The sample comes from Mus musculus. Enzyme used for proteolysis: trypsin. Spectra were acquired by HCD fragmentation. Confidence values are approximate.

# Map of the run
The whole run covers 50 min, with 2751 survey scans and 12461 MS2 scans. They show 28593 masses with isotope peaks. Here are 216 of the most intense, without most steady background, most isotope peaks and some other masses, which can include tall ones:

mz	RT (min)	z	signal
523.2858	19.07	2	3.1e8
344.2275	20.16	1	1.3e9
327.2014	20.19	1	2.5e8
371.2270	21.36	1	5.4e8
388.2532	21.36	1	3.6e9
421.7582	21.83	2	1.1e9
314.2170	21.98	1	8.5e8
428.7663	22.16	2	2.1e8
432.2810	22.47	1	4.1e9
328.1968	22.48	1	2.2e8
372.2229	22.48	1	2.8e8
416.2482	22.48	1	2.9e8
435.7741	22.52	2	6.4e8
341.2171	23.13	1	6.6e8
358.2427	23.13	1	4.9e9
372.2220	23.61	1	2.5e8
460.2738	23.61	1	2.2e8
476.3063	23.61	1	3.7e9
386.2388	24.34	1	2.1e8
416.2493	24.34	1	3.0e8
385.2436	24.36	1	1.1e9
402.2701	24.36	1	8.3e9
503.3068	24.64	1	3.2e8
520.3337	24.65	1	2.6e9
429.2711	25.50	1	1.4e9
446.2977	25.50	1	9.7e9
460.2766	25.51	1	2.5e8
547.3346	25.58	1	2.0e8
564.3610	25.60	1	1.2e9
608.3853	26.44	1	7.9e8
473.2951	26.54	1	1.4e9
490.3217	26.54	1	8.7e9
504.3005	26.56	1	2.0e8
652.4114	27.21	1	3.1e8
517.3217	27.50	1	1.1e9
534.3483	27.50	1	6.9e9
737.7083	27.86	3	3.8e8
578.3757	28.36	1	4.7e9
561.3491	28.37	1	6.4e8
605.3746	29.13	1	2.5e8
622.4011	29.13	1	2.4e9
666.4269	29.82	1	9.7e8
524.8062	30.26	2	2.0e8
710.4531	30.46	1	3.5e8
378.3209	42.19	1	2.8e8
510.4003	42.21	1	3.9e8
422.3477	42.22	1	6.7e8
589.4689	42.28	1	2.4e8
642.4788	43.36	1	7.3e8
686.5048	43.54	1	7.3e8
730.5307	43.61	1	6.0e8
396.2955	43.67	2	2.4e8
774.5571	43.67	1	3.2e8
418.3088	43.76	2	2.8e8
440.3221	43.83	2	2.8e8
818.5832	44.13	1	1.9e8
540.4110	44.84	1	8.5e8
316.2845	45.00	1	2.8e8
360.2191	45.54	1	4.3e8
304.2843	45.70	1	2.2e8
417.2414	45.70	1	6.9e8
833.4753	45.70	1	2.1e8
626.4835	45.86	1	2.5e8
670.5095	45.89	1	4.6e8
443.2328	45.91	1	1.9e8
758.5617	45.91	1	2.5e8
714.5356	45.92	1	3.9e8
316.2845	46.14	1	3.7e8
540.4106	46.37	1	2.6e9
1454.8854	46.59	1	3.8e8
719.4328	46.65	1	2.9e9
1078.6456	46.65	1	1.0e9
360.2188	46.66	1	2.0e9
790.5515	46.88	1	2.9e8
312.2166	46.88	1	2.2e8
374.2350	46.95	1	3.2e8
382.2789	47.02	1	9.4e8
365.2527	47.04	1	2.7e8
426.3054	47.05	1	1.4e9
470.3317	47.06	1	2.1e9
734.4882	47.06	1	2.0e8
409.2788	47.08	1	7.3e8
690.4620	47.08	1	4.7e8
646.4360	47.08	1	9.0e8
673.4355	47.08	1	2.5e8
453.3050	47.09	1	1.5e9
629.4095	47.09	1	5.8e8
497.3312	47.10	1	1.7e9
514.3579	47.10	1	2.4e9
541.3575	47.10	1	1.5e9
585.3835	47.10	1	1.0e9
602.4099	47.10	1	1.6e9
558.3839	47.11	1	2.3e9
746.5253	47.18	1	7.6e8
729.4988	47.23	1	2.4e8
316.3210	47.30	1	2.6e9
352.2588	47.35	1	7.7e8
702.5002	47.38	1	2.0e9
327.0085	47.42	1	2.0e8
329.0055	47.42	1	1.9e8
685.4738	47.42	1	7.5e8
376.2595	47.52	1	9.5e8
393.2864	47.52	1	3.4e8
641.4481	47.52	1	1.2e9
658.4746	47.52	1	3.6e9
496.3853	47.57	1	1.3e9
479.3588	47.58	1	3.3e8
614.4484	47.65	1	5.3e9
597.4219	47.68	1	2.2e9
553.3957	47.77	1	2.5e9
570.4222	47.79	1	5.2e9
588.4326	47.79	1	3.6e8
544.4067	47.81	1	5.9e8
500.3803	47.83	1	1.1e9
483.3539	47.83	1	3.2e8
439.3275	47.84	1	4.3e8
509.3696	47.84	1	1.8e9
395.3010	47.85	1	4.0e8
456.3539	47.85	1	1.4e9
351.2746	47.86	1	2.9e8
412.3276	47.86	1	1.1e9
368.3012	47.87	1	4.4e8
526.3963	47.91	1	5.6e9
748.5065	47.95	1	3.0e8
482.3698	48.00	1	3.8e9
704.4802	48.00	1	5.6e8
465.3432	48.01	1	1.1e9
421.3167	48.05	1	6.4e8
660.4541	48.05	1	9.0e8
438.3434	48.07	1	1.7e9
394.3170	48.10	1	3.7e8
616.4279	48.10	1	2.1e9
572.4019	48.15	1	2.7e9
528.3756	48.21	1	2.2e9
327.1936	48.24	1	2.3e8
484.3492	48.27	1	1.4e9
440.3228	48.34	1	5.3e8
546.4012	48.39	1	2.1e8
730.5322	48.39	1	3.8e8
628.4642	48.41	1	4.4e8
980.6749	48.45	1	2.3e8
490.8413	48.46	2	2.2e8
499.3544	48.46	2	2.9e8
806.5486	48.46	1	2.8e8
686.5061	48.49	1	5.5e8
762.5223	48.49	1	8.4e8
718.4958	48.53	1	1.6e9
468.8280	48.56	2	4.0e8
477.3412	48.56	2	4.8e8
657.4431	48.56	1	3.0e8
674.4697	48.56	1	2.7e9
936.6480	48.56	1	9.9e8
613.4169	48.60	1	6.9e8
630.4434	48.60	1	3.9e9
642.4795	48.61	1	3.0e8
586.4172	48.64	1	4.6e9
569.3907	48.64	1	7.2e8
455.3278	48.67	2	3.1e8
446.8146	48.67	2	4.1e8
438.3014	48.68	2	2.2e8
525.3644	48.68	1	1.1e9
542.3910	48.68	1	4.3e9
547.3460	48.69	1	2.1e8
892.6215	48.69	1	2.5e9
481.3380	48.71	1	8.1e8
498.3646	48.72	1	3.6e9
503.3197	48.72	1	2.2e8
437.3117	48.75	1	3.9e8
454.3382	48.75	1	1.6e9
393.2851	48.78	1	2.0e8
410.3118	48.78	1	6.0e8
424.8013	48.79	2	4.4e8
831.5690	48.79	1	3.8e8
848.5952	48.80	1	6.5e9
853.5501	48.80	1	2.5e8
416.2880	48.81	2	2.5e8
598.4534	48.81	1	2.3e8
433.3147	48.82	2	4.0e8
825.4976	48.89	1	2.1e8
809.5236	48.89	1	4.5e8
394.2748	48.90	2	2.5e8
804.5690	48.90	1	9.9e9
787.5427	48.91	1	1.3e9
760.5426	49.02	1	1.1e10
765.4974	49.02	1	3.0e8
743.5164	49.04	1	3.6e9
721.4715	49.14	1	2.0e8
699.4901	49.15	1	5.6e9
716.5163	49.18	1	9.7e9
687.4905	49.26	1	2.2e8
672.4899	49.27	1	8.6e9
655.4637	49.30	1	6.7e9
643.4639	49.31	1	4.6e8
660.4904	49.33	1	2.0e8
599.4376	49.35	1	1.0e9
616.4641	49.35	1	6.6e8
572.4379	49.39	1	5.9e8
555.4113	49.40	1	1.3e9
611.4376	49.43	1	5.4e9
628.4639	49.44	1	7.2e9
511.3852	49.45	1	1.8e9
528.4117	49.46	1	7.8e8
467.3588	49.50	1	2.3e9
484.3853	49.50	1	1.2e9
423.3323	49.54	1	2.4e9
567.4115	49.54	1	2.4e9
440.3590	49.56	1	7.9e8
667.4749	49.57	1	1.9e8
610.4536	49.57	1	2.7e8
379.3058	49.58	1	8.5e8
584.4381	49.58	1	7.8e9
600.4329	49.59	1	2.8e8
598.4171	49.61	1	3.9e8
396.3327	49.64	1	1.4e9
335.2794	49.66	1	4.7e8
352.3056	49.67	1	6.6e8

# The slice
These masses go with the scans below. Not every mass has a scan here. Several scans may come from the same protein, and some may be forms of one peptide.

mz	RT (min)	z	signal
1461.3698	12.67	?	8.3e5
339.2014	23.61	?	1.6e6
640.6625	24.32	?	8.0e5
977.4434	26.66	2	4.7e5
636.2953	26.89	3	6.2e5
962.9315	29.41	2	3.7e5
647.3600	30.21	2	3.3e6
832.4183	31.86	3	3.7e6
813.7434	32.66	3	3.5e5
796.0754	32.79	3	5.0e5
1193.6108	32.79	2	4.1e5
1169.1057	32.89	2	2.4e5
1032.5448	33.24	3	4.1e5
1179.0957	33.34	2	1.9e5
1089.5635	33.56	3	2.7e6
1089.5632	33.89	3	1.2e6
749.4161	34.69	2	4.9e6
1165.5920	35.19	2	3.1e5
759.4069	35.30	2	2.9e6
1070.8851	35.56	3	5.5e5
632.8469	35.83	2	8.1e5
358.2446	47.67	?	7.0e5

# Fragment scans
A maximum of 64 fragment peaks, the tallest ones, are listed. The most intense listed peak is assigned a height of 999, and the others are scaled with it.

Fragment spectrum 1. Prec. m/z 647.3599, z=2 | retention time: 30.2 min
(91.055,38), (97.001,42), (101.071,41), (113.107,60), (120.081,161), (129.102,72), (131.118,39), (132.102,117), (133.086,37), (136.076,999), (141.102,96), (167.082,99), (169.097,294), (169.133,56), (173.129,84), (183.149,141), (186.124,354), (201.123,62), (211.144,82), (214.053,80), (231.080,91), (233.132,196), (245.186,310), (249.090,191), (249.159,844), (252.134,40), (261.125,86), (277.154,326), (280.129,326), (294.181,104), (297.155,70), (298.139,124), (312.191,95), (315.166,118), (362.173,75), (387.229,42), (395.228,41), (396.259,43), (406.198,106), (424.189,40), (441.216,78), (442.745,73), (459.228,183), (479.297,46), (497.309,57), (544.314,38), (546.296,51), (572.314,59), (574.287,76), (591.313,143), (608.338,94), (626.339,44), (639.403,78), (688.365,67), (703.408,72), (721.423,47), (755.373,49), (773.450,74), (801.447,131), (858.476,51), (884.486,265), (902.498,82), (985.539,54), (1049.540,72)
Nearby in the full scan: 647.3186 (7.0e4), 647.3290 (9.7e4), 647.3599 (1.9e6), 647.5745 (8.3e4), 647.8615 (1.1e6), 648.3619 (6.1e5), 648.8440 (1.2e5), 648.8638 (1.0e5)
Candidate: YLEK[+57.0215]PITM[+15.9949]LL
Reliability: 65%
Next best: YLE[+57.0215]KPITM[+15.9949]LL (10%)
The fragments leave the site open.
Marked peaks, assuming the first: imm Y at 136.08, a2 at 249.16, b2 at 277.15, y2 at 245.19, b7-H2O at 884.49, internal-M[+15.9949]L-CO at 233.13, internal-TM[+15.9949] at 249.09, internal-PITM[+15.9949] at 459.23, b4 at 591.31, internal-PI-CO at 183.15, b6 at 801.45, internal-EK[+57.0215] at 315.17, y1 at 132.10, b3 at 406.20, internal-PIT-H2O at 294.18, internal-PIT at 312.19, internal-TM[+15.9949]-H2O at 231.08, internal-M[+15.9949]L at 261.13, b7 at 902.50, internal-PI at 211.14, y6-CH4SO at 639.40, b4-NH3 at 574.29, internal-ITM[+15.9949] at 362.17, b7-H2O^2 at 442.75, y6 at 703.41, b8 at 1049.54, internal-EK[+57.0215]-H2O at 297.16, b5 at 688.37, internal-PITM[+15.9949]L at 572.31, internal-K[+57.0215]PIT at 497.31, b8-CH4SO at 985.54, internal-K[+57.0215]PI at 396.26

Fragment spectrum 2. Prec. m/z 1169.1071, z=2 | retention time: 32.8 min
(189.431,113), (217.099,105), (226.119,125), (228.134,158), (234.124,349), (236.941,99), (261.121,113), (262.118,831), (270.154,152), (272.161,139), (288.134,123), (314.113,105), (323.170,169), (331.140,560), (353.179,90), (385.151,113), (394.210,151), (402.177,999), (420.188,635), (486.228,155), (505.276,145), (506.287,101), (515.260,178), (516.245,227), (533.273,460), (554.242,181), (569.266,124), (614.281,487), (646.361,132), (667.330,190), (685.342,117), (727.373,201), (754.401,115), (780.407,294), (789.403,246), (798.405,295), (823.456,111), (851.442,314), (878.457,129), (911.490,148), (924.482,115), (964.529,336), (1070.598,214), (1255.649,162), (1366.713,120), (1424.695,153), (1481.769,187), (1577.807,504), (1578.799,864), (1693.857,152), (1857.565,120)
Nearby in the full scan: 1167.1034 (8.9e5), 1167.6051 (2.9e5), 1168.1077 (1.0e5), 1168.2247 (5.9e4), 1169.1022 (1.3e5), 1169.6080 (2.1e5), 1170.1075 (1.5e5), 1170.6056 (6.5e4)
Candidate: NFSAIINPPQAC[+57.0215]ILAIGASEDK[+8.0142]
Reliability: 99%
Next best: -
Marked peaks: b4-H2O at 402.18, y15 M+1 at 1578.80, b2 at 262.12, b4 at 420.19, b3-H2O at 331.14, y15 at 1577.81, y6 at 614.28, b5 at 533.27, a2 at 234.12, y8 at 798.41, y8-H2O at 780.41, y15^2 at 789.40, b5-NH3 at 516.25, y7 at 727.37, internal-PPQAC[+57.0215] at 554.24, b5-H2O at 515.26, internal-PPQ at 323.17, y12 at 1255.65, internal-IN at 228.13, y4 at 486.23, y2 at 270.15, internal-PPQA at 394.21, y9 at 911.49, a5 at 505.28, internal-SAI at 272.16, b6 at 646.36, internal-PQ at 226.12

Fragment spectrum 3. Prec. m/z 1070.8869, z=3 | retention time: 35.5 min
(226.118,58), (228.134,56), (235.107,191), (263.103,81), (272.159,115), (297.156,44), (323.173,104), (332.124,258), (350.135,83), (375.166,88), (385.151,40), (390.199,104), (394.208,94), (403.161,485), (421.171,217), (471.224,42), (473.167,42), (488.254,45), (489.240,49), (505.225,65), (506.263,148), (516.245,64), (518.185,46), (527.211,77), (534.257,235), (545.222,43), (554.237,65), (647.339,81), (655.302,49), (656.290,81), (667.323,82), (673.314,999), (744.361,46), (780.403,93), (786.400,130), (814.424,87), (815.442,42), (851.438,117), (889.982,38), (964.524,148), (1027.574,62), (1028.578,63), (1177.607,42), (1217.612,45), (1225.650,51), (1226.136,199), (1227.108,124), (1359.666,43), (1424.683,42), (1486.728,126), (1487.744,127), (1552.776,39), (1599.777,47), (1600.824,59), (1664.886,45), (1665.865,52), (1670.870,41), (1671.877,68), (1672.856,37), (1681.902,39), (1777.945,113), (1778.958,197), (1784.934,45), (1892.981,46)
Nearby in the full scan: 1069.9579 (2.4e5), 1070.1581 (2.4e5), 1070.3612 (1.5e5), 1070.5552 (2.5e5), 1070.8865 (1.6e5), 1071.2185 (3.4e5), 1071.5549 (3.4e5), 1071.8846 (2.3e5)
Candidate: N[+0.9840]FSAIINPPQAC[+57.0215]ILAIGASEDKLIPADNEK
Reliability: 90%
Next best: -
Marked peaks: y6 at 673.31, b4-H2O at 403.16, b3-H2O at 332.12, b5 at 534.26, b4 at 421.17, a2 at 235.11, a5 at 506.26, y7 at 786.40, y14 M+1 at 1487.74, y14 at 1486.73, internal-SAI at 272.16, internal-PPQ at 323.17, y3 at 390.20, internal-PPQA at 394.21, b3 at 350.14, internal-PPQAC[+57.0215]I at 667.32, b6 at 647.34, y6-NH3 at 656.29, b2 at 263.10, internal-PADNE at 527.21, y16 M+1 at 1671.88, y4 at 505.23, internal-PPQAC[+57.0215] at 554.24, b5-H2O at 516.25, y9 M+1 at 1028.58, y9 at 1027.57, internal-PQ at 226.12, internal-IN at 228.13, y23^2 at 1225.65, y6-H2O at 655.30, b7-NH3 at 744.36, internal-PQA at 297.16, y16 at 1670.87

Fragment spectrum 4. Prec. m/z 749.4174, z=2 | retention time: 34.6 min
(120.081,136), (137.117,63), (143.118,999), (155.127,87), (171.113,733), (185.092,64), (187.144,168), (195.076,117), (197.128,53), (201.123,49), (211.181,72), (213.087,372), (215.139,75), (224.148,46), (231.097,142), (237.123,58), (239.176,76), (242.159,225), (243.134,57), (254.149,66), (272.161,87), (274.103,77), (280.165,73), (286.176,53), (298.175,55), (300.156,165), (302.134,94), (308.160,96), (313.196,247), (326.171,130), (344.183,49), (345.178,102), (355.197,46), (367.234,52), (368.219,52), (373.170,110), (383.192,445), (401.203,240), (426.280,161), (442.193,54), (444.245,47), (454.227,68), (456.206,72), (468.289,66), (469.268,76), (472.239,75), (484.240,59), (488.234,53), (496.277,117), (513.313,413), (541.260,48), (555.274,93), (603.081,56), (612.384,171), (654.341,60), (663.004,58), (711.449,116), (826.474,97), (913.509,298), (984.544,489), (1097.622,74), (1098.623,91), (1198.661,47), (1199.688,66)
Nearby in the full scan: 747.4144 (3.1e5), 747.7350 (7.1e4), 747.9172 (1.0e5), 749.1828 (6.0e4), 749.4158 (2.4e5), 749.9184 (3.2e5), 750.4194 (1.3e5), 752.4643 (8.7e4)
Candidate: GLETIASDVVSLASK[+8.0142]
Reliability: 99%
Next best: -
Marked peaks: a2 at 143.12, b2 at 171.11, y10 at 984.54, b4-H2O at 383.19, y5 at 513.31, internal-ET-H2O at 213.09, y9 at 913.51, y3 at 313.20, b4 at 401.20, y2 at 242.16, y6 at 612.38, internal-TI-CO at 187.14, b3 at 300.16, y4 at 426.28, internal-ET at 231.10, internal-LET-H2O at 326.17, b5-H2O at 496.28, y7 at 711.45, internal-ASDV at 373.17, y8 at 826.47, internal-SDV at 302.13, y11 M+1 at 1098.62, a3 at 272.16, y1 at 155.13, internal-ASD at 274.10, internal-TI at 215.14, y11 at 1097.62, y1-H2O at 137.12, b7-H2O at 654.34, internal-LE at 243.13, internal-TI-H2O at 197.13, internal-TIA at 286.18, internal-SL at 201.12, internal-LET at 344.18, y2-H2O at 224.15

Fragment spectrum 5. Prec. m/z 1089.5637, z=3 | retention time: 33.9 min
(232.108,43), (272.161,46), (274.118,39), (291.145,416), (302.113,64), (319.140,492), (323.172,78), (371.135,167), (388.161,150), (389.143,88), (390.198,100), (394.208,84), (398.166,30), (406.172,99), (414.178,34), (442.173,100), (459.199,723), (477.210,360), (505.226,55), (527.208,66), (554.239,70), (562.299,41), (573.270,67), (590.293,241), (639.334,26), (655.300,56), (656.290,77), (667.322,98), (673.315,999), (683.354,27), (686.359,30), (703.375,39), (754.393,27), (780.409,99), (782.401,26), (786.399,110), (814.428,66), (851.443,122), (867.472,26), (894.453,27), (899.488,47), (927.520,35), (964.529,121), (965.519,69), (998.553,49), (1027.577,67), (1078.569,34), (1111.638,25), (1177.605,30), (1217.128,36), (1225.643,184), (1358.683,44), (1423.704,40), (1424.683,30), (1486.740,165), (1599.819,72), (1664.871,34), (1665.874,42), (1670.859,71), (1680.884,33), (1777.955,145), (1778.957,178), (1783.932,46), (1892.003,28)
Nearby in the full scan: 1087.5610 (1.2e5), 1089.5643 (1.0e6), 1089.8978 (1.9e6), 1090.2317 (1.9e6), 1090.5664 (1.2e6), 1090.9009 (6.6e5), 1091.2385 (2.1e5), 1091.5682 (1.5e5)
Against scan 3, the neutral mass is about 56.03 Da heavier. Recurring here: scan 3's y3, y4, y6, y7, y9, y14, y16 and y23^2. Moved by the same mass: that scan's b2 to 319.14, b3 to 406.17, b4 to 477.21, b5 to 590.29, b6 to 703.38.
Candidate: [+57.0215]-NFSAIINPPQAC[+57.0215]ILAIGASEDKLIPADNEK
Reliability: 70%
Next best: -
Marked peaks: y6 at 673.32, b4-H2O at 459.20, b2 at 319.14, a2 at 291.15, b4 at 477.21, b5 at 590.29, y23^2 at 1225.64, y14 at 1486.74, b3-H2O at 388.16, y7 at 786.40, y3 at 390.20, b3 at 406.17, internal-PPQAC[+57.0215]I at 667.32, b3-NH3 at 389.14, internal-PPQA at 394.21, internal-PPQ at 323.17, y6-NH3 at 656.29, y15 at 1599.82, y16 at 1670.86, internal-PPQAC[+57.0215] at 554.24, y9 at 1027.58, b5-NH3 at 573.27, internal-PADNE at 527.21, b2-NH3 at 302.11, y6-H2O at 655.30, y4 at 505.23, y8 at 899.49, internal-SAI at 272.16, y17 at 1783.93, y12 at 1358.68, a5 at 562.30, b6 at 703.38, y23-NH3^2 at 1217.13, internal-PADN at 398.17, internal-PQAC[+57.0215]IL at 683.35

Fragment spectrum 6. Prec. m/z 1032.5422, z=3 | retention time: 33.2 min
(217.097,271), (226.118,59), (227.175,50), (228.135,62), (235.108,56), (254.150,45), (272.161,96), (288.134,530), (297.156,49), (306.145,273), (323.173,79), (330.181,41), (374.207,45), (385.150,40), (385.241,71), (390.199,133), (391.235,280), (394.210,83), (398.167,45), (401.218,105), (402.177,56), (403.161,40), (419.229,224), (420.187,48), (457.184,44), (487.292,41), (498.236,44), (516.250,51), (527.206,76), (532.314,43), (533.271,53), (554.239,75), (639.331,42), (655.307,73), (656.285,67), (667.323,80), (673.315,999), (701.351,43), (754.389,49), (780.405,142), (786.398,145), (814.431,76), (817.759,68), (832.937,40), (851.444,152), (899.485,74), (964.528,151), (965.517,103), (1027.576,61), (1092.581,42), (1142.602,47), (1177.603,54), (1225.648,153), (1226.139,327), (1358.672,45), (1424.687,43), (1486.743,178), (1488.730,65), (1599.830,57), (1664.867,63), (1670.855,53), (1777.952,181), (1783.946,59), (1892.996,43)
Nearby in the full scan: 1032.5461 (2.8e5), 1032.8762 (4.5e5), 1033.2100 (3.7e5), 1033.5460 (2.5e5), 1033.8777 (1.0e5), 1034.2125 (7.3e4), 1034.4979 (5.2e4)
Relative to scan 3, this peptide measures about 115.03 Da lighter. Recurring here: scan 3's y3, y6, y7, y9, y14, y16 and y23^2. Moved by the same mass: scan 3's b3 to 235.11 (b2 here), b4 to 306.15 (b3 here), b5 to 419.23 (b4 here), b6 to 532.31 (b5 here).
Candidate: FSAIINPPQAC[+57.0215]ILAIGASEDKLIPADNEK
Reliability: 99%
Next best: -
Marked peaks: y6 at 673.32, b3-H2O at 288.13, a4 at 391.24, b3 at 306.15, b2-H2O at 217.10, b4 at 419.23, y14 at 1486.74, y23^2 at 1225.65, y7 at 786.40, y3 at 390.20, b4-H2O at 401.22, internal-SAI at 272.16, internal-PPQA at 394.21, internal-PPQAC[+57.0215]I at 667.32, internal-PPQ at 323.17, internal-PPQAC[+57.0215] at 554.24, y8 at 899.49, y6-H2O at 655.31, y6-NH3 at 656.29, internal-IN at 228.14, y9 at 1027.58, internal-PQ at 226.12, y17 at 1783.95, y15 at 1599.83, b2 at 235.11, y16 at 1670.86, internal-II at 227.18, internal-PQA at 297.16, y10 at 1142.60, y12 at 1358.67, internal-PADN at 398.17, internal-SAI-H2O at 254.15, internal-PQAC[+57.0215] at 457.18, b5 at 532.31

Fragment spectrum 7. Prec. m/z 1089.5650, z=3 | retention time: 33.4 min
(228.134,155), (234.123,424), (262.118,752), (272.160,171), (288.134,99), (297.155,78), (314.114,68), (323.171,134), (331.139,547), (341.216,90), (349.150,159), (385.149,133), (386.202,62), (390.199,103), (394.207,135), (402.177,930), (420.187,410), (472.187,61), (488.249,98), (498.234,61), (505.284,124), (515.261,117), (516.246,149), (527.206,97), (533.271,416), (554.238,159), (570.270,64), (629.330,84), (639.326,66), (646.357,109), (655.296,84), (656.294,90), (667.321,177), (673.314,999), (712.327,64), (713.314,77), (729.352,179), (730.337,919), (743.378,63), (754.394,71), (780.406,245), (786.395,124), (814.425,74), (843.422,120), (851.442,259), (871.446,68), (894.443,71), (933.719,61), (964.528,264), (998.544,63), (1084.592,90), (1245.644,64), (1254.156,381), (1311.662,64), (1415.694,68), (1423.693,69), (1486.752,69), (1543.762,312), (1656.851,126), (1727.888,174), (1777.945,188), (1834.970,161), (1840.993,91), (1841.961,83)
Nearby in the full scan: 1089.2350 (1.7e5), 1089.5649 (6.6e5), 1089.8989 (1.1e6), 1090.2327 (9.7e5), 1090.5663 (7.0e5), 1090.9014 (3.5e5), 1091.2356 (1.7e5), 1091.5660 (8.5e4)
Against scan 2, this peptide measures about 929.47 Da heavier. The peaks in common include that scan's b2, b4, b5 and b6. Moved by the same mass: scan 2's y4 to 1415.69 (y12 here), y6 to 1543.76 (y14 here), y7 to 1656.85 (y15 here), y8 to 1727.89 (y16 here), y9 to 1840.99 (y17 here).
Candidate: NFSAIINPPQAC[+57.0215]ILAIGASEDKLIPAD[+57.0215]NEK
Reliability: 65%
Next best: -
Marked peaks: b4-H2O at 402.18, y6 at 730.34, b2 at 262.12, b3-H2O at 331.14, a2 at 234.12, b5 at 533.27, b4 at 420.19, y23^2 at 1254.16, y14 at 1543.76, internal-PPQAC[+57.0215]I at 667.32, y16 at 1727.89, internal-SAI at 272.16, b18-NH3 at 1834.97, b3 at 349.15, internal-PPQAC[+57.0215] at 554.24, internal-IN at 228.13, b5-NH3 at 516.25, internal-PPQA at 394.21, internal-PPQ at 323.17, y15 at 1656.85, y7 at 843.42, b5-H2O at 515.26, b6 at 646.36, y3 at 390.20, y17 at 1840.99, internal-IIN at 341.22, y9 at 1084.59, b6-NH3 at 629.33, internal-PQA at 297.16, y6-NH3 at 713.31, y13 at 1486.75, y12 at 1415.69, y23-NH3^2 at 1245.64, y11-NH3 at 1311.66, y6-H2O at 712.33, internal-PQAC[+57.0215]I at 570.27, b7-NH3 at 743.38

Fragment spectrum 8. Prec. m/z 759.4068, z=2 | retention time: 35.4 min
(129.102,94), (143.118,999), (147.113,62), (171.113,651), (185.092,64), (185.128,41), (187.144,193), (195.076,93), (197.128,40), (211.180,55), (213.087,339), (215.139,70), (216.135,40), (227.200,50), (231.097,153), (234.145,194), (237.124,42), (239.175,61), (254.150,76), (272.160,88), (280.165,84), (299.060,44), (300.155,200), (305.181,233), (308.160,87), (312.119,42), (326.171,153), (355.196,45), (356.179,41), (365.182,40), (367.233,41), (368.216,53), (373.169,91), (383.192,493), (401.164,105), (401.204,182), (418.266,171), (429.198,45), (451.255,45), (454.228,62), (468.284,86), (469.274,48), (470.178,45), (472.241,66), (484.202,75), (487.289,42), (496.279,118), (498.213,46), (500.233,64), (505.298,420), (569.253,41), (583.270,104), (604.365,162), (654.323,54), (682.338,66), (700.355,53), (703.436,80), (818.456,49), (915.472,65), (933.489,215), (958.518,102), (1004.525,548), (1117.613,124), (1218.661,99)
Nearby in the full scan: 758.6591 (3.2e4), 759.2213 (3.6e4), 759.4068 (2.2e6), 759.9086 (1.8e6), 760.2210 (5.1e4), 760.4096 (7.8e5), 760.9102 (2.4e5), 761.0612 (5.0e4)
Relative to scan 4, the neutral mass is about 19.98 Da heavier. Recurring here: that scan's b2, b3 and b4. Shifted by that mass: that scan's y9 to 933.49, y10 to 1004.53, y11 to 1117.61.
Candidate: GLETIAS[+27.9949]DVVSLASK
Reliability: 90%
Next best: -
Marked peaks: a2 at 143.12, b2 at 171.11, y10 at 1004.53, b4-H2O at 383.19, y5 at 505.30, internal-ET-H2O at 213.09, y3 at 305.18, y9 at 933.49, b3 at 300.16, y2 at 234.15, internal-TI-CO at 187.14, b4 at 401.20, y4 at 418.27, y6 at 604.37, internal-ET at 231.10, y11 at 1117.61, b5-H2O at 496.28, internal-AS[+27.9949]DV at 401.16, y12 at 1218.66, y1-H2O at 129.10, a3 at 272.16, y7 at 703.44, internal-TI at 215.14, b7-H2O at 682.34, y9-H2O at 915.47, y1 at 147.11, b7 at 700.36, y8 at 818.46, internal-S[+27.9949]DVV at 429.20, y5-H2O at 487.29, internal-IA at 185.13, internal-TI-H2O at 197.13, y2-H2O at 216.14

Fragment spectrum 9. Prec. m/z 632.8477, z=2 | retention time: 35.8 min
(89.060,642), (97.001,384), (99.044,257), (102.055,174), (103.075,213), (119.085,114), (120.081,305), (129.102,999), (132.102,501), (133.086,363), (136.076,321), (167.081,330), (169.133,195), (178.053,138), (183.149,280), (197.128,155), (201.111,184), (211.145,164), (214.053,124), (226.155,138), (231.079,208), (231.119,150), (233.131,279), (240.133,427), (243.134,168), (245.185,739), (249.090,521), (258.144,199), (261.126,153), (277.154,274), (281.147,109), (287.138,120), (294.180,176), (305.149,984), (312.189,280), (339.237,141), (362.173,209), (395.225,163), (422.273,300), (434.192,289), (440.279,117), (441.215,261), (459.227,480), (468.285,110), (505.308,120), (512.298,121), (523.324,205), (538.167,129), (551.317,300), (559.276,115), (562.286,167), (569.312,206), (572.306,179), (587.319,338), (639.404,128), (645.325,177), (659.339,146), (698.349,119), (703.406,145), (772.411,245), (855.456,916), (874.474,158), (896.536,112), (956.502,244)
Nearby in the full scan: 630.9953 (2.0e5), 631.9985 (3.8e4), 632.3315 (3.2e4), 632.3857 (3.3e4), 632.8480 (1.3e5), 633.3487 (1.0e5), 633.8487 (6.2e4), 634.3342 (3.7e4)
Candidate: [+27.9949]-YLEKPITM[+15.9949]LL
Reliability: 90%
Next best: -
Marked peaks: b2 at 305.15, b7-H2O at 855.46, y2 at 245.19, y1 at 132.10, internal-PITM[+15.9949] at 459.23, imm Y at 136.08, b3 at 434.19, internal-PIT at 312.19, a2 at 277.15, b8-CH4SO at 956.50, internal-ITM[+15.9949] at 362.17, internal-PITM[+15.9949]L at 572.31, internal-PIT-H2O at 294.18, imm E at 102.06, b4 at 562.29, b5 at 659.34, y6 at 703.41, internal-KPI at 339.24, y6-CH4SO at 639.40, b2-H2O at 287.14

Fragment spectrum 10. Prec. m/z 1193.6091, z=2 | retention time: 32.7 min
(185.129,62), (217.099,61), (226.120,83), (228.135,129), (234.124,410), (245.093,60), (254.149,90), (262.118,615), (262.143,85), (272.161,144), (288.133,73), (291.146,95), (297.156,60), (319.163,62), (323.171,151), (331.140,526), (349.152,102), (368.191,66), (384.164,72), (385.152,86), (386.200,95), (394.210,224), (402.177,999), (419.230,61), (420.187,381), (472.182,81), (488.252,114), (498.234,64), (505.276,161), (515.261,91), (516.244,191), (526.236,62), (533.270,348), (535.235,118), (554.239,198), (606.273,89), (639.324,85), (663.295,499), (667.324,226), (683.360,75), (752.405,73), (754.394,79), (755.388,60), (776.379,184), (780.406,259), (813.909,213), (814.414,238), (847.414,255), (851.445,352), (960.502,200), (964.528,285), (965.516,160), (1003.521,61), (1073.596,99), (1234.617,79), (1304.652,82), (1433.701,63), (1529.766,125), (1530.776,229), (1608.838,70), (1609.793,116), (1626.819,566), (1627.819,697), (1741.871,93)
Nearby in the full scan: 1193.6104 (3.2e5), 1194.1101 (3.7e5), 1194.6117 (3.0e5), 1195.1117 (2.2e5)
Candidate: NFSAIINPPQAC[+57.0215]ILAIGASED[+57.0215]K
Reliability: 50%
Next best: NFSAIINPPQAC[+57.0215]ILAIGASE[+57.0215]DK (25%)
The fragments leave the site open.
Marked peaks, assuming the first: b4-H2O at 402.18, y15 M+1 at 1627.82, b2 at 262.12, y15 at 1626.82, b3-H2O at 331.14, y6 at 663.30, a2 at 234.12, b4 at 420.19, b5 at 533.27, y8 at 847.41, y15^2 M+1 at 814.41, y14 M+1 at 1530.78, internal-PPQAC[+57.0215]I at 667.32, internal-PPQA at 394.21, y15^2 at 813.91, y9 at 960.50, internal-PPQAC[+57.0215] at 554.24, b5-NH3 at 516.24, y7 at 776.38, a5 at 505.28, internal-PPQ at 323.17, internal-SAI at 272.16, internal-IN at 228.14, y14 at 1529.77, y4 at 535.24, y15-NH3 at 1609.79, b3 at 349.15, y10 at 1073.60, b5-H2O at 515.26, internal-SAI-H2O at 254.15, y5 at 606.27, internal-PQ at 226.12, y12 at 1304.65, internal-PQAC[+57.0215]IL at 683.36, y2 at 319.16, internal-AI at 185.13, internal-FSAI at 419.23, internal-PQA at 297.16, b2-NH3 at 245.09

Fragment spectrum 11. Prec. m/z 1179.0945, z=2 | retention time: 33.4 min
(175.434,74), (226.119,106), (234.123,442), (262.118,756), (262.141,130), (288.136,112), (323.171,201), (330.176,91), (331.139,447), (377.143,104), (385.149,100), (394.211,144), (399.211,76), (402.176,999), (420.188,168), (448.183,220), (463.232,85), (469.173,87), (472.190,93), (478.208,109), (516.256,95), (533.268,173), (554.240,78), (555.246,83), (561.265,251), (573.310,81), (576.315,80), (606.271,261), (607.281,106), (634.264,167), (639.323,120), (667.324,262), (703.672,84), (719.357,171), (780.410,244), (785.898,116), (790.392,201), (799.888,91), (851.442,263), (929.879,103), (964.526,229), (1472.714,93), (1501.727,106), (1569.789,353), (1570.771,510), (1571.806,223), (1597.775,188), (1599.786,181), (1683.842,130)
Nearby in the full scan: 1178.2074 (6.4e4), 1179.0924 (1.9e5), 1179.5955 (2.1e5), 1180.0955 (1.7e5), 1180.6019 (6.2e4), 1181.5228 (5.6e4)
Candidate: no confident match

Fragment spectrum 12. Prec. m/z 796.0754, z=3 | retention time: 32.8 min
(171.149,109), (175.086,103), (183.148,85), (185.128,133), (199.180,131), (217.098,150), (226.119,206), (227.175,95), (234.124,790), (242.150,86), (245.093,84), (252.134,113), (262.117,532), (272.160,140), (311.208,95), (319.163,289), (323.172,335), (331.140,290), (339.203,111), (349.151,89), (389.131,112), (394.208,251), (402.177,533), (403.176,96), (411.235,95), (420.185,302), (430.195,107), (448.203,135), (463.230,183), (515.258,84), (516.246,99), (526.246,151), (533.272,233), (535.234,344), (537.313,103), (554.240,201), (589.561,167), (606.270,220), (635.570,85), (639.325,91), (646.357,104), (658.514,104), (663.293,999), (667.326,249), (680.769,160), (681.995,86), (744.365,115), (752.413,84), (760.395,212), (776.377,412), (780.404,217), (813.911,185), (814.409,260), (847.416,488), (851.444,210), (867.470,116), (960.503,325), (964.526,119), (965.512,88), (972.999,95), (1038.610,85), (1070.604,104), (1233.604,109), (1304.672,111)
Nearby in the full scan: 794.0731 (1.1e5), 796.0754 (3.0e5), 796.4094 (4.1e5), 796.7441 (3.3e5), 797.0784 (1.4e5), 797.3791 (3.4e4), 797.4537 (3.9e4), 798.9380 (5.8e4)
Compared with scan 2, the neutral mass is about 49.00 Da heavier. Shared peaks include that scan's b2, b4, b5 and b6. Shifted by that mass: that scan's y2 to 319.16, y4 to 535.23, y6 to 663.29, y7 to 776.38, y8 to 847.42.
Candidate: NFSAIINPPQAC[+57.0215]ILAIGASED[+57.0215]K
Reliability: 70%
Next best: -
Marked peaks: y6 at 663.29, a2 at 234.12, b4-H2O at 402.18, b2 at 262.12, y8 at 847.42, y7 at 776.38, y4 at 535.23, internal-PPQ at 323.17, y9 at 960.50, b4 at 420.19, b3-H2O at 331.14, y2 at 319.16, y15^2 M+1 at 814.41, internal-PPQA at 394.21, internal-PPQAC[+57.0215]I at 667.33, b5 at 533.27, y5 at 606.27, b7 at 760.40, internal-PQ at 226.12, internal-PPQAC[+57.0215] at 554.24, y15^2 at 813.91, internal-SAI at 272.16, y3 at 448.20, internal-AI at 185.13, internal-II-CO at 199.18, internal-SED[+57.0215] at 389.13, y12 at 1304.67, y11 at 1233.60, y3-H2O at 430.20, b6 at 646.36, b5-NH3 at 516.25, internal-II at 227.18, b3 at 349.15, internal-AIG at 242.15, b2-NH3 at 245.09, b5-H2O at 515.26

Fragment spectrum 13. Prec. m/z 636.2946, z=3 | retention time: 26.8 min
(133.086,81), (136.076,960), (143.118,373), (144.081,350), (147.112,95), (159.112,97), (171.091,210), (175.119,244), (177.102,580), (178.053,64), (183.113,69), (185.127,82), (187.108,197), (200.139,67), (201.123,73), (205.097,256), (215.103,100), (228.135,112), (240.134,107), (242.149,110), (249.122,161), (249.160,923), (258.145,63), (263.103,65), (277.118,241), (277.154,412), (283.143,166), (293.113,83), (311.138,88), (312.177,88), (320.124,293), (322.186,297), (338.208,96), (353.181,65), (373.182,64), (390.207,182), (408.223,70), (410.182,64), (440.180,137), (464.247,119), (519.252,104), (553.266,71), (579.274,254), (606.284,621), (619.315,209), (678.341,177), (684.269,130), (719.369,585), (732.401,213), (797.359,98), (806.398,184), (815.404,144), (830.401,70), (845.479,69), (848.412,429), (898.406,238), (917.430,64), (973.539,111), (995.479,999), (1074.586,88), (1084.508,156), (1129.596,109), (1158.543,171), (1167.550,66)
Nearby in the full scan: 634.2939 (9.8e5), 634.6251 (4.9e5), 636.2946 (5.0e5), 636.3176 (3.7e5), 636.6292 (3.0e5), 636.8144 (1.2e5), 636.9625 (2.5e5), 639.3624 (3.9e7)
Candidate: GFDVASVM[+15.9949]SVTLSC[+57.0215]DHR[+10.0083]
Reliability: 90%
Next best: -
Marked peaks: a2 at 177.10, y2 at 322.19, b3 at 320.12, b2 at 205.10, y7 at 898.41, y9 at 1084.51, y5 at 684.27, y6 at 797.36, y1 at 185.13, y10-CH4SO at 1167.55

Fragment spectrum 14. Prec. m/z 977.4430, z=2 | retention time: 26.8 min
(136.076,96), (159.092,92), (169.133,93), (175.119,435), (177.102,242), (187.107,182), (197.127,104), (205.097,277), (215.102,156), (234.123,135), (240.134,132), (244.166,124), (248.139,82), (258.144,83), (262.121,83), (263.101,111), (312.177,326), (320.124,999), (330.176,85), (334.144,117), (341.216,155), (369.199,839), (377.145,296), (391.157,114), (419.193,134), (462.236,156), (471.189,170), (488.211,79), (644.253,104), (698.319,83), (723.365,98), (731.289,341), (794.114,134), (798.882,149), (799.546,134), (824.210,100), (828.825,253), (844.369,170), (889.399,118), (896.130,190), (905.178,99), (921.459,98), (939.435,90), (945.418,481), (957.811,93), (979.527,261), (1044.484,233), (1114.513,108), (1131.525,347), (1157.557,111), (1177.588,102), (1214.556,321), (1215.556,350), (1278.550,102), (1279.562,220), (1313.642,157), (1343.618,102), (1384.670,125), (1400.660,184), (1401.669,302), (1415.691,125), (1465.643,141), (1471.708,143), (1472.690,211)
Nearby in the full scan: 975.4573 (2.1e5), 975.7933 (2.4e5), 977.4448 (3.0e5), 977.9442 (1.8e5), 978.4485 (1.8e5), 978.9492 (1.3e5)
Relative to scan 13, this peptide measures about 47.01 Da heavier. Shared peaks include that scan's b2 and b3. Shifted by that mass: scan 13's y2 to 369.20, y5 to 731.29, y6 to 844.37, y7 to 945.42, y9 to 1131.53.
Candidate: GFDVASVM[+15.9949]SVTLSC[+57.0215]DH[+57.0215]R
Reliability: 65%
Next best: GFDVASVM[+15.9949]SVTLSC[+57.0215]D[+57.0215]HR (10%)
The fragments leave the site open.
Marked peaks, assuming the first: b3 at 320.12, y2 at 369.20, y7 at 945.42, y1 at 175.12, y10-CH4SO M+1 at 1215.56, y9 at 1131.53, y5 at 731.29, y10-CH4SO at 1214.56, y12-CH4SO M+1 at 1401.67, b2 at 205.10, a2 at 177.10, y8 at 1044.48, y12-CH4SO at 1400.66, y6 at 844.37, b4 at 419.19, internal-VAS-H2O at 240.13, internal-SVM[+15.9949] at 334.14, y4 at 644.25, y10 at 1278.55, internal-VAS at 258.14

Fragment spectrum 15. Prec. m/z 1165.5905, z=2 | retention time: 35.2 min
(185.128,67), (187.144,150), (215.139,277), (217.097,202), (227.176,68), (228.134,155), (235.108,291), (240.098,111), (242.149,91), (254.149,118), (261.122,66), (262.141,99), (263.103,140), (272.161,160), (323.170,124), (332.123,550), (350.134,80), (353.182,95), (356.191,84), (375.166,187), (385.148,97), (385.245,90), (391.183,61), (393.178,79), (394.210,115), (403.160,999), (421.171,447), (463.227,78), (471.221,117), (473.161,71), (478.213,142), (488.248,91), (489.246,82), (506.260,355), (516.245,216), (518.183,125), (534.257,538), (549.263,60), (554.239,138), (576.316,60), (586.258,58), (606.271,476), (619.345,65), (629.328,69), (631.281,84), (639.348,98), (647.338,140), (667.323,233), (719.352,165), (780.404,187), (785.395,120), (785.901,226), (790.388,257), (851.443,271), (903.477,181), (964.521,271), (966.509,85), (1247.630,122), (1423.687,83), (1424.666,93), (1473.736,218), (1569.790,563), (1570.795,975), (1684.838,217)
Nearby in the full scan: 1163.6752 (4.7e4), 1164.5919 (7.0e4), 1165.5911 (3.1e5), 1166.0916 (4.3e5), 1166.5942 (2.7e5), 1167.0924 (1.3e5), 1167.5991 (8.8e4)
Relative to scan 3, the neutral mass is about 880.47 Da lighter. Recurring here: scan 3's b2, b3, b4, b5 and b6. Moved by the same mass, divided by the ion's charge: scan 3's y16 to 790.39 (y8 here), y23^2 to 785.40 (y15^2 here).
Candidate: N[+0.9840]FSAIINPPQAC[+57.0215]ILAIGASEDK
Reliability: 99%
Next best: -
Marked peaks: b4-H2O at 403.16, y15 M+1 at 1570.80, y15 at 1569.79, b3-H2O at 332.12, b5 at 534.26, y6 at 606.27, b4 at 421.17, a5 at 506.26, a2 at 235.11, y8 at 790.39, internal-PPQAC[+57.0215]I at 667.32, y15^2 M+1 at 785.90, b5-H2O at 516.25, y9 at 903.48, y7 at 719.35, internal-SAI at 272.16, internal-IN at 228.13, y4 at 478.21, b2 at 263.10, b6 at 647.34, internal-PPQAC[+57.0215] at 554.24, internal-PPQ at 323.17, y12 at 1247.63, y15^2 at 785.40, internal-SAI-H2O at 254.15, internal-PPQA at 394.21, y2 at 262.14, internal-AIG at 242.15, internal-SAII at 385.25, b3 at 350.13, a4 at 393.18, b6-H2O at 629.33, internal-II at 227.18, internal-AI at 185.13, a6 at 619.35, y3 at 391.18

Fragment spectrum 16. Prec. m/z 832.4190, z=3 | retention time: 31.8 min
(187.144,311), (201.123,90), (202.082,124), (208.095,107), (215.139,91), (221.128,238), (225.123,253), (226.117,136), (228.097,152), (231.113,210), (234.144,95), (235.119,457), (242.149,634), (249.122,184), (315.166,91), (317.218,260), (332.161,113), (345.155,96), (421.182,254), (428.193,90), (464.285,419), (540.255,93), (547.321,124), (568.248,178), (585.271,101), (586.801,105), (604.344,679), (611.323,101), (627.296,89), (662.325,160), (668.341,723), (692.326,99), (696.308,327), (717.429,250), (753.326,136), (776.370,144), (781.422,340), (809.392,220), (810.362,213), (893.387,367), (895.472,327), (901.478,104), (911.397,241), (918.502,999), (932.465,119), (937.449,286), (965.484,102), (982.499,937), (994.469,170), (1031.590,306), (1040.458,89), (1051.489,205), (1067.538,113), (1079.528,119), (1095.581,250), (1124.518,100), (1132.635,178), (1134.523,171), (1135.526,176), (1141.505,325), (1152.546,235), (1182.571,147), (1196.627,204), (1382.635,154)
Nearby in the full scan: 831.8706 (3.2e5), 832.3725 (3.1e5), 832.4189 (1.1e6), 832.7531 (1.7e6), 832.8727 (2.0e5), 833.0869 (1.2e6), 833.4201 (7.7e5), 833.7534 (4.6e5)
Candidate: LQPH[+57.0215]EFQGGTFTISNLGM[+15.9949]FGIK
Reliability: 40%
Next best: LQPHE[+57.0215]FQGGTFTISNLGM[+15.9949]FGIK (30%)
The fragments leave the site open.
Marked peaks, assuming the first: y9-CH4SO at 918.50, y9 at 982.50, y6 at 668.34, y6-CH4SO at 604.34, b2 at 242.15, y4 at 464.29, y7 at 781.42, internal-PH[+57.0215]EFQ at 696.31, y8 at 895.47, internal-TI-CO at 187.14, y10-CH4SO at 1031.59, b7 at 937.45, y3 at 317.22, internal-PH[+57.0215]E at 421.18, b2-NH3 at 225.12, y10 at 1095.58, y7-CH4SO at 717.43, internal-TF-CO at 221.13, b10 at 1152.55, b6 at 809.39, internal-TF-H2O at 231.11, b9 at 1051.49, y11 at 1196.63, internal-TF at 249.12, internal-PH[+57.0215]EF at 568.25, y11-CH4SO at 1132.64, b10-NH3 at 1135.53, b10-H2O at 1134.52, b8 at 994.47, b5 at 662.33, b12-H2O at 1382.64, y21-H2O^2 at 1182.57, internal-PH[+57.0215]EFQG at 753.33, internal-QP at 226.12, internal-SN at 202.08, y5-CH4SO at 547.32, y9-NH3 at 965.48, y5 at 611.32, b12-NH3^2 at 692.33, internal-ISN at 315.17, internal-TI at 215.14, internal-IS at 201.12

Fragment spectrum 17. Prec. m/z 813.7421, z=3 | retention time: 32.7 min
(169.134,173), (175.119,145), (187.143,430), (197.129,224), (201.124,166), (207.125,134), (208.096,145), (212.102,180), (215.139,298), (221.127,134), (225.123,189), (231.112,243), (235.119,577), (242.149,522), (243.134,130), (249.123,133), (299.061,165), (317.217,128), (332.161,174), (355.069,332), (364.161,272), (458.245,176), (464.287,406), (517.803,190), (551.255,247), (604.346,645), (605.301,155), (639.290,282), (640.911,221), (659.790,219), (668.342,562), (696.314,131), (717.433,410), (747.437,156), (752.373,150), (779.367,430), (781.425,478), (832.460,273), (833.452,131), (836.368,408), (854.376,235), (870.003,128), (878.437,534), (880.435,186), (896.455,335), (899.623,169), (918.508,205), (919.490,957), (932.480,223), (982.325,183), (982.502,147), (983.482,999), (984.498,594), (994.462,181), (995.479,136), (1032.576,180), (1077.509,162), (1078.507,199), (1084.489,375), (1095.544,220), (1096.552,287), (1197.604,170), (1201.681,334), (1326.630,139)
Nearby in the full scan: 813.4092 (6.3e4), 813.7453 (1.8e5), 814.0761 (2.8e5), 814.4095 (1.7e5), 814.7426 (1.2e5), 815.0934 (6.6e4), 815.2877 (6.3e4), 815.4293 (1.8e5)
Candidate: LQPHEFQGGTFTISN[+0.9840]LGM[+15.9949]FGIK
Reliability: 99%
Next best: -
Marked peaks: y9 at 983.48, y9-CH4SO at 919.49, y6-CH4SO at 604.35, y6 at 668.34, b2 at 242.15, y7 at 781.43, y7-CH4SO at 717.43, y4 at 464.29, y8 at 896.46, y10 at 1096.55, internal-PHEFQ at 639.29, internal-PHE at 364.16, b10-NH3 at 1078.51, b2-NH3 at 225.12, b7 at 880.44, b9 at 994.46, y10-CH4SO at 1032.58, b4-H2O at 458.25, y11 at 1197.60, b10-H2O at 1077.51, b5 at 605.30, b6 at 752.37, b12-NH3 at 1326.63, y3 at 317.22

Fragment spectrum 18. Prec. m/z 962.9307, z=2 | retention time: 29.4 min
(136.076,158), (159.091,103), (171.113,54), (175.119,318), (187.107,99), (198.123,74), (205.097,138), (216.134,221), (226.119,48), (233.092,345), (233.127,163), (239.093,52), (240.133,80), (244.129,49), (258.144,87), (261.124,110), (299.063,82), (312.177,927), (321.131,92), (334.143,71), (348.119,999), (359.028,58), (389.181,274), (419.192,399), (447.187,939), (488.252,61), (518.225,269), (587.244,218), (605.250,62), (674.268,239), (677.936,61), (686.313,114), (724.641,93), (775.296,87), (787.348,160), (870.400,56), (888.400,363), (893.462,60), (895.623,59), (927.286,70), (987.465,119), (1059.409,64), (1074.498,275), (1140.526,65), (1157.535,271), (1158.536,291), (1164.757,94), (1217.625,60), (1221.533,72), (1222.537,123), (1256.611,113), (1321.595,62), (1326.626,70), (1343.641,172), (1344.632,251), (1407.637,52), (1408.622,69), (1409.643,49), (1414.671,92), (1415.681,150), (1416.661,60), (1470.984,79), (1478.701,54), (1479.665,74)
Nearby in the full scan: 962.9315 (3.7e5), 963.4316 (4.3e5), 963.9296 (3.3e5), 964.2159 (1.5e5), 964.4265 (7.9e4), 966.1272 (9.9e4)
Candidate: [+27.9949]-GFDVASVM[+15.9949]SVTLSC[+57.0215]DHR
Reliability: 90%
Next best: -
Marked peaks: b3 at 348.12, b4 at 447.19, y2 at 312.18, a4 at 419.19, y7 at 888.40, b2 at 233.09, y1 at 175.12, y10-CH4SO M+1 at 1158.54, y9 at 1074.50, y10-CH4SO at 1157.54, b5 at 518.23, y5 at 674.27, y12-CH4SO at 1343.64, y6 at 787.35, y13-CH4SO M+1 at 1415.68, a2 at 205.10, y8 at 987.47, b7-H2O at 686.31, y11-CH4SO at 1256.61, internal-SV at 187.11, y13-CH4SO at 1414.67, internal-VAS at 258.14, internal-VAS-H2O at 240.13, y10 at 1221.53, internal-SVM[+15.9949] at 334.14, internal-VA at 171.11, y12 at 1407.64

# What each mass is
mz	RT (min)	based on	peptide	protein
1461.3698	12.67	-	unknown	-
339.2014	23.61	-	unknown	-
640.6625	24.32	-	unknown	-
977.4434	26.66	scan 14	GFDVASVM[+15.9949]SVTLSC[+57.0215]DH[+57.0215]R (uncertain)	Dlat, if the peptide is right
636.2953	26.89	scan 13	GFDVASVM[+15.9949]SVTLSC[+57.0215]DHR[+10.0083]	Dlat
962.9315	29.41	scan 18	[+27.9949]-GFDVASVM[+15.9949]SVTLSC[+57.0215]DHR	Dlat
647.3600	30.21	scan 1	YLEK[+57.0215]PITM[+15.9949]LL (uncertain)	Dlat, if the peptide is right
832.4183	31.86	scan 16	LQPH[+57.0215]EFQGGTFTISNLGM[+15.9949]FGIK (only a guess)	Dlat, if the peptide is right
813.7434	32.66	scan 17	LQPHEFQGGTFTISN[+0.9840]LGM[+15.9949]FGIK	Dlat
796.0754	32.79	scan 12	NFSAIINPPQAC[+57.0215]ILAIGASED[+57.0215]K (uncertain)	Dlat, if the peptide is right
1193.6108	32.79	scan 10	NFSAIINPPQAC[+57.0215]ILAIGASED[+57.0215]K (only a guess)	Dlat, if the peptide is right
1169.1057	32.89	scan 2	NFSAIINPPQAC[+57.0215]ILAIGASEDK[+8.0142]	Dlat
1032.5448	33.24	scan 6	FSAIINPPQAC[+57.0215]ILAIGASEDKLIPADNEK	Dlat
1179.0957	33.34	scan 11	unknown	-
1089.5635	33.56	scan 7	NFSAIINPPQAC[+57.0215]ILAIGASEDKLIPAD[+57.0215]NEK (uncertain)	Dlat, if the peptide is right
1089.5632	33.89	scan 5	[+57.0215]-NFSAIINPPQAC[+57.0215]ILAIGASEDKLIPADNEK (uncertain)	Dlat, if the peptide is right
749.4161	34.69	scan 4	GLETIASDVVSLASK[+8.0142]	Dlat
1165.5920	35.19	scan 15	N[+0.9840]FSAIINPPQAC[+57.0215]ILAIGASEDK	Dlat
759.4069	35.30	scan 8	GLETIAS[+27.9949]DVVSLASK	Dlat
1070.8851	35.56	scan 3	N[+0.9840]FSAIINPPQAC[+57.0215]ILAIGASEDKLIPADNEK	Dlat
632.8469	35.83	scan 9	[+27.9949]-YLEKPITM[+15.9949]LL	Dlat
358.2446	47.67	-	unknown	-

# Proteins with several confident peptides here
- Scans 2, 3, 4, 6, 8, 9, 13, 15, 17 and 18: 7 peptides of Dihydrolipoyllysine-residue acetyltransferase component of pyruvate dehydrogenase complex, mitochondrial (Dlat, Q8BMF4). These scans cover residues 528-542, 548-616 and 633-642 of its 642 residues. Scans 1, 5, 7, 10, 12, 14 and 16 may belong here too.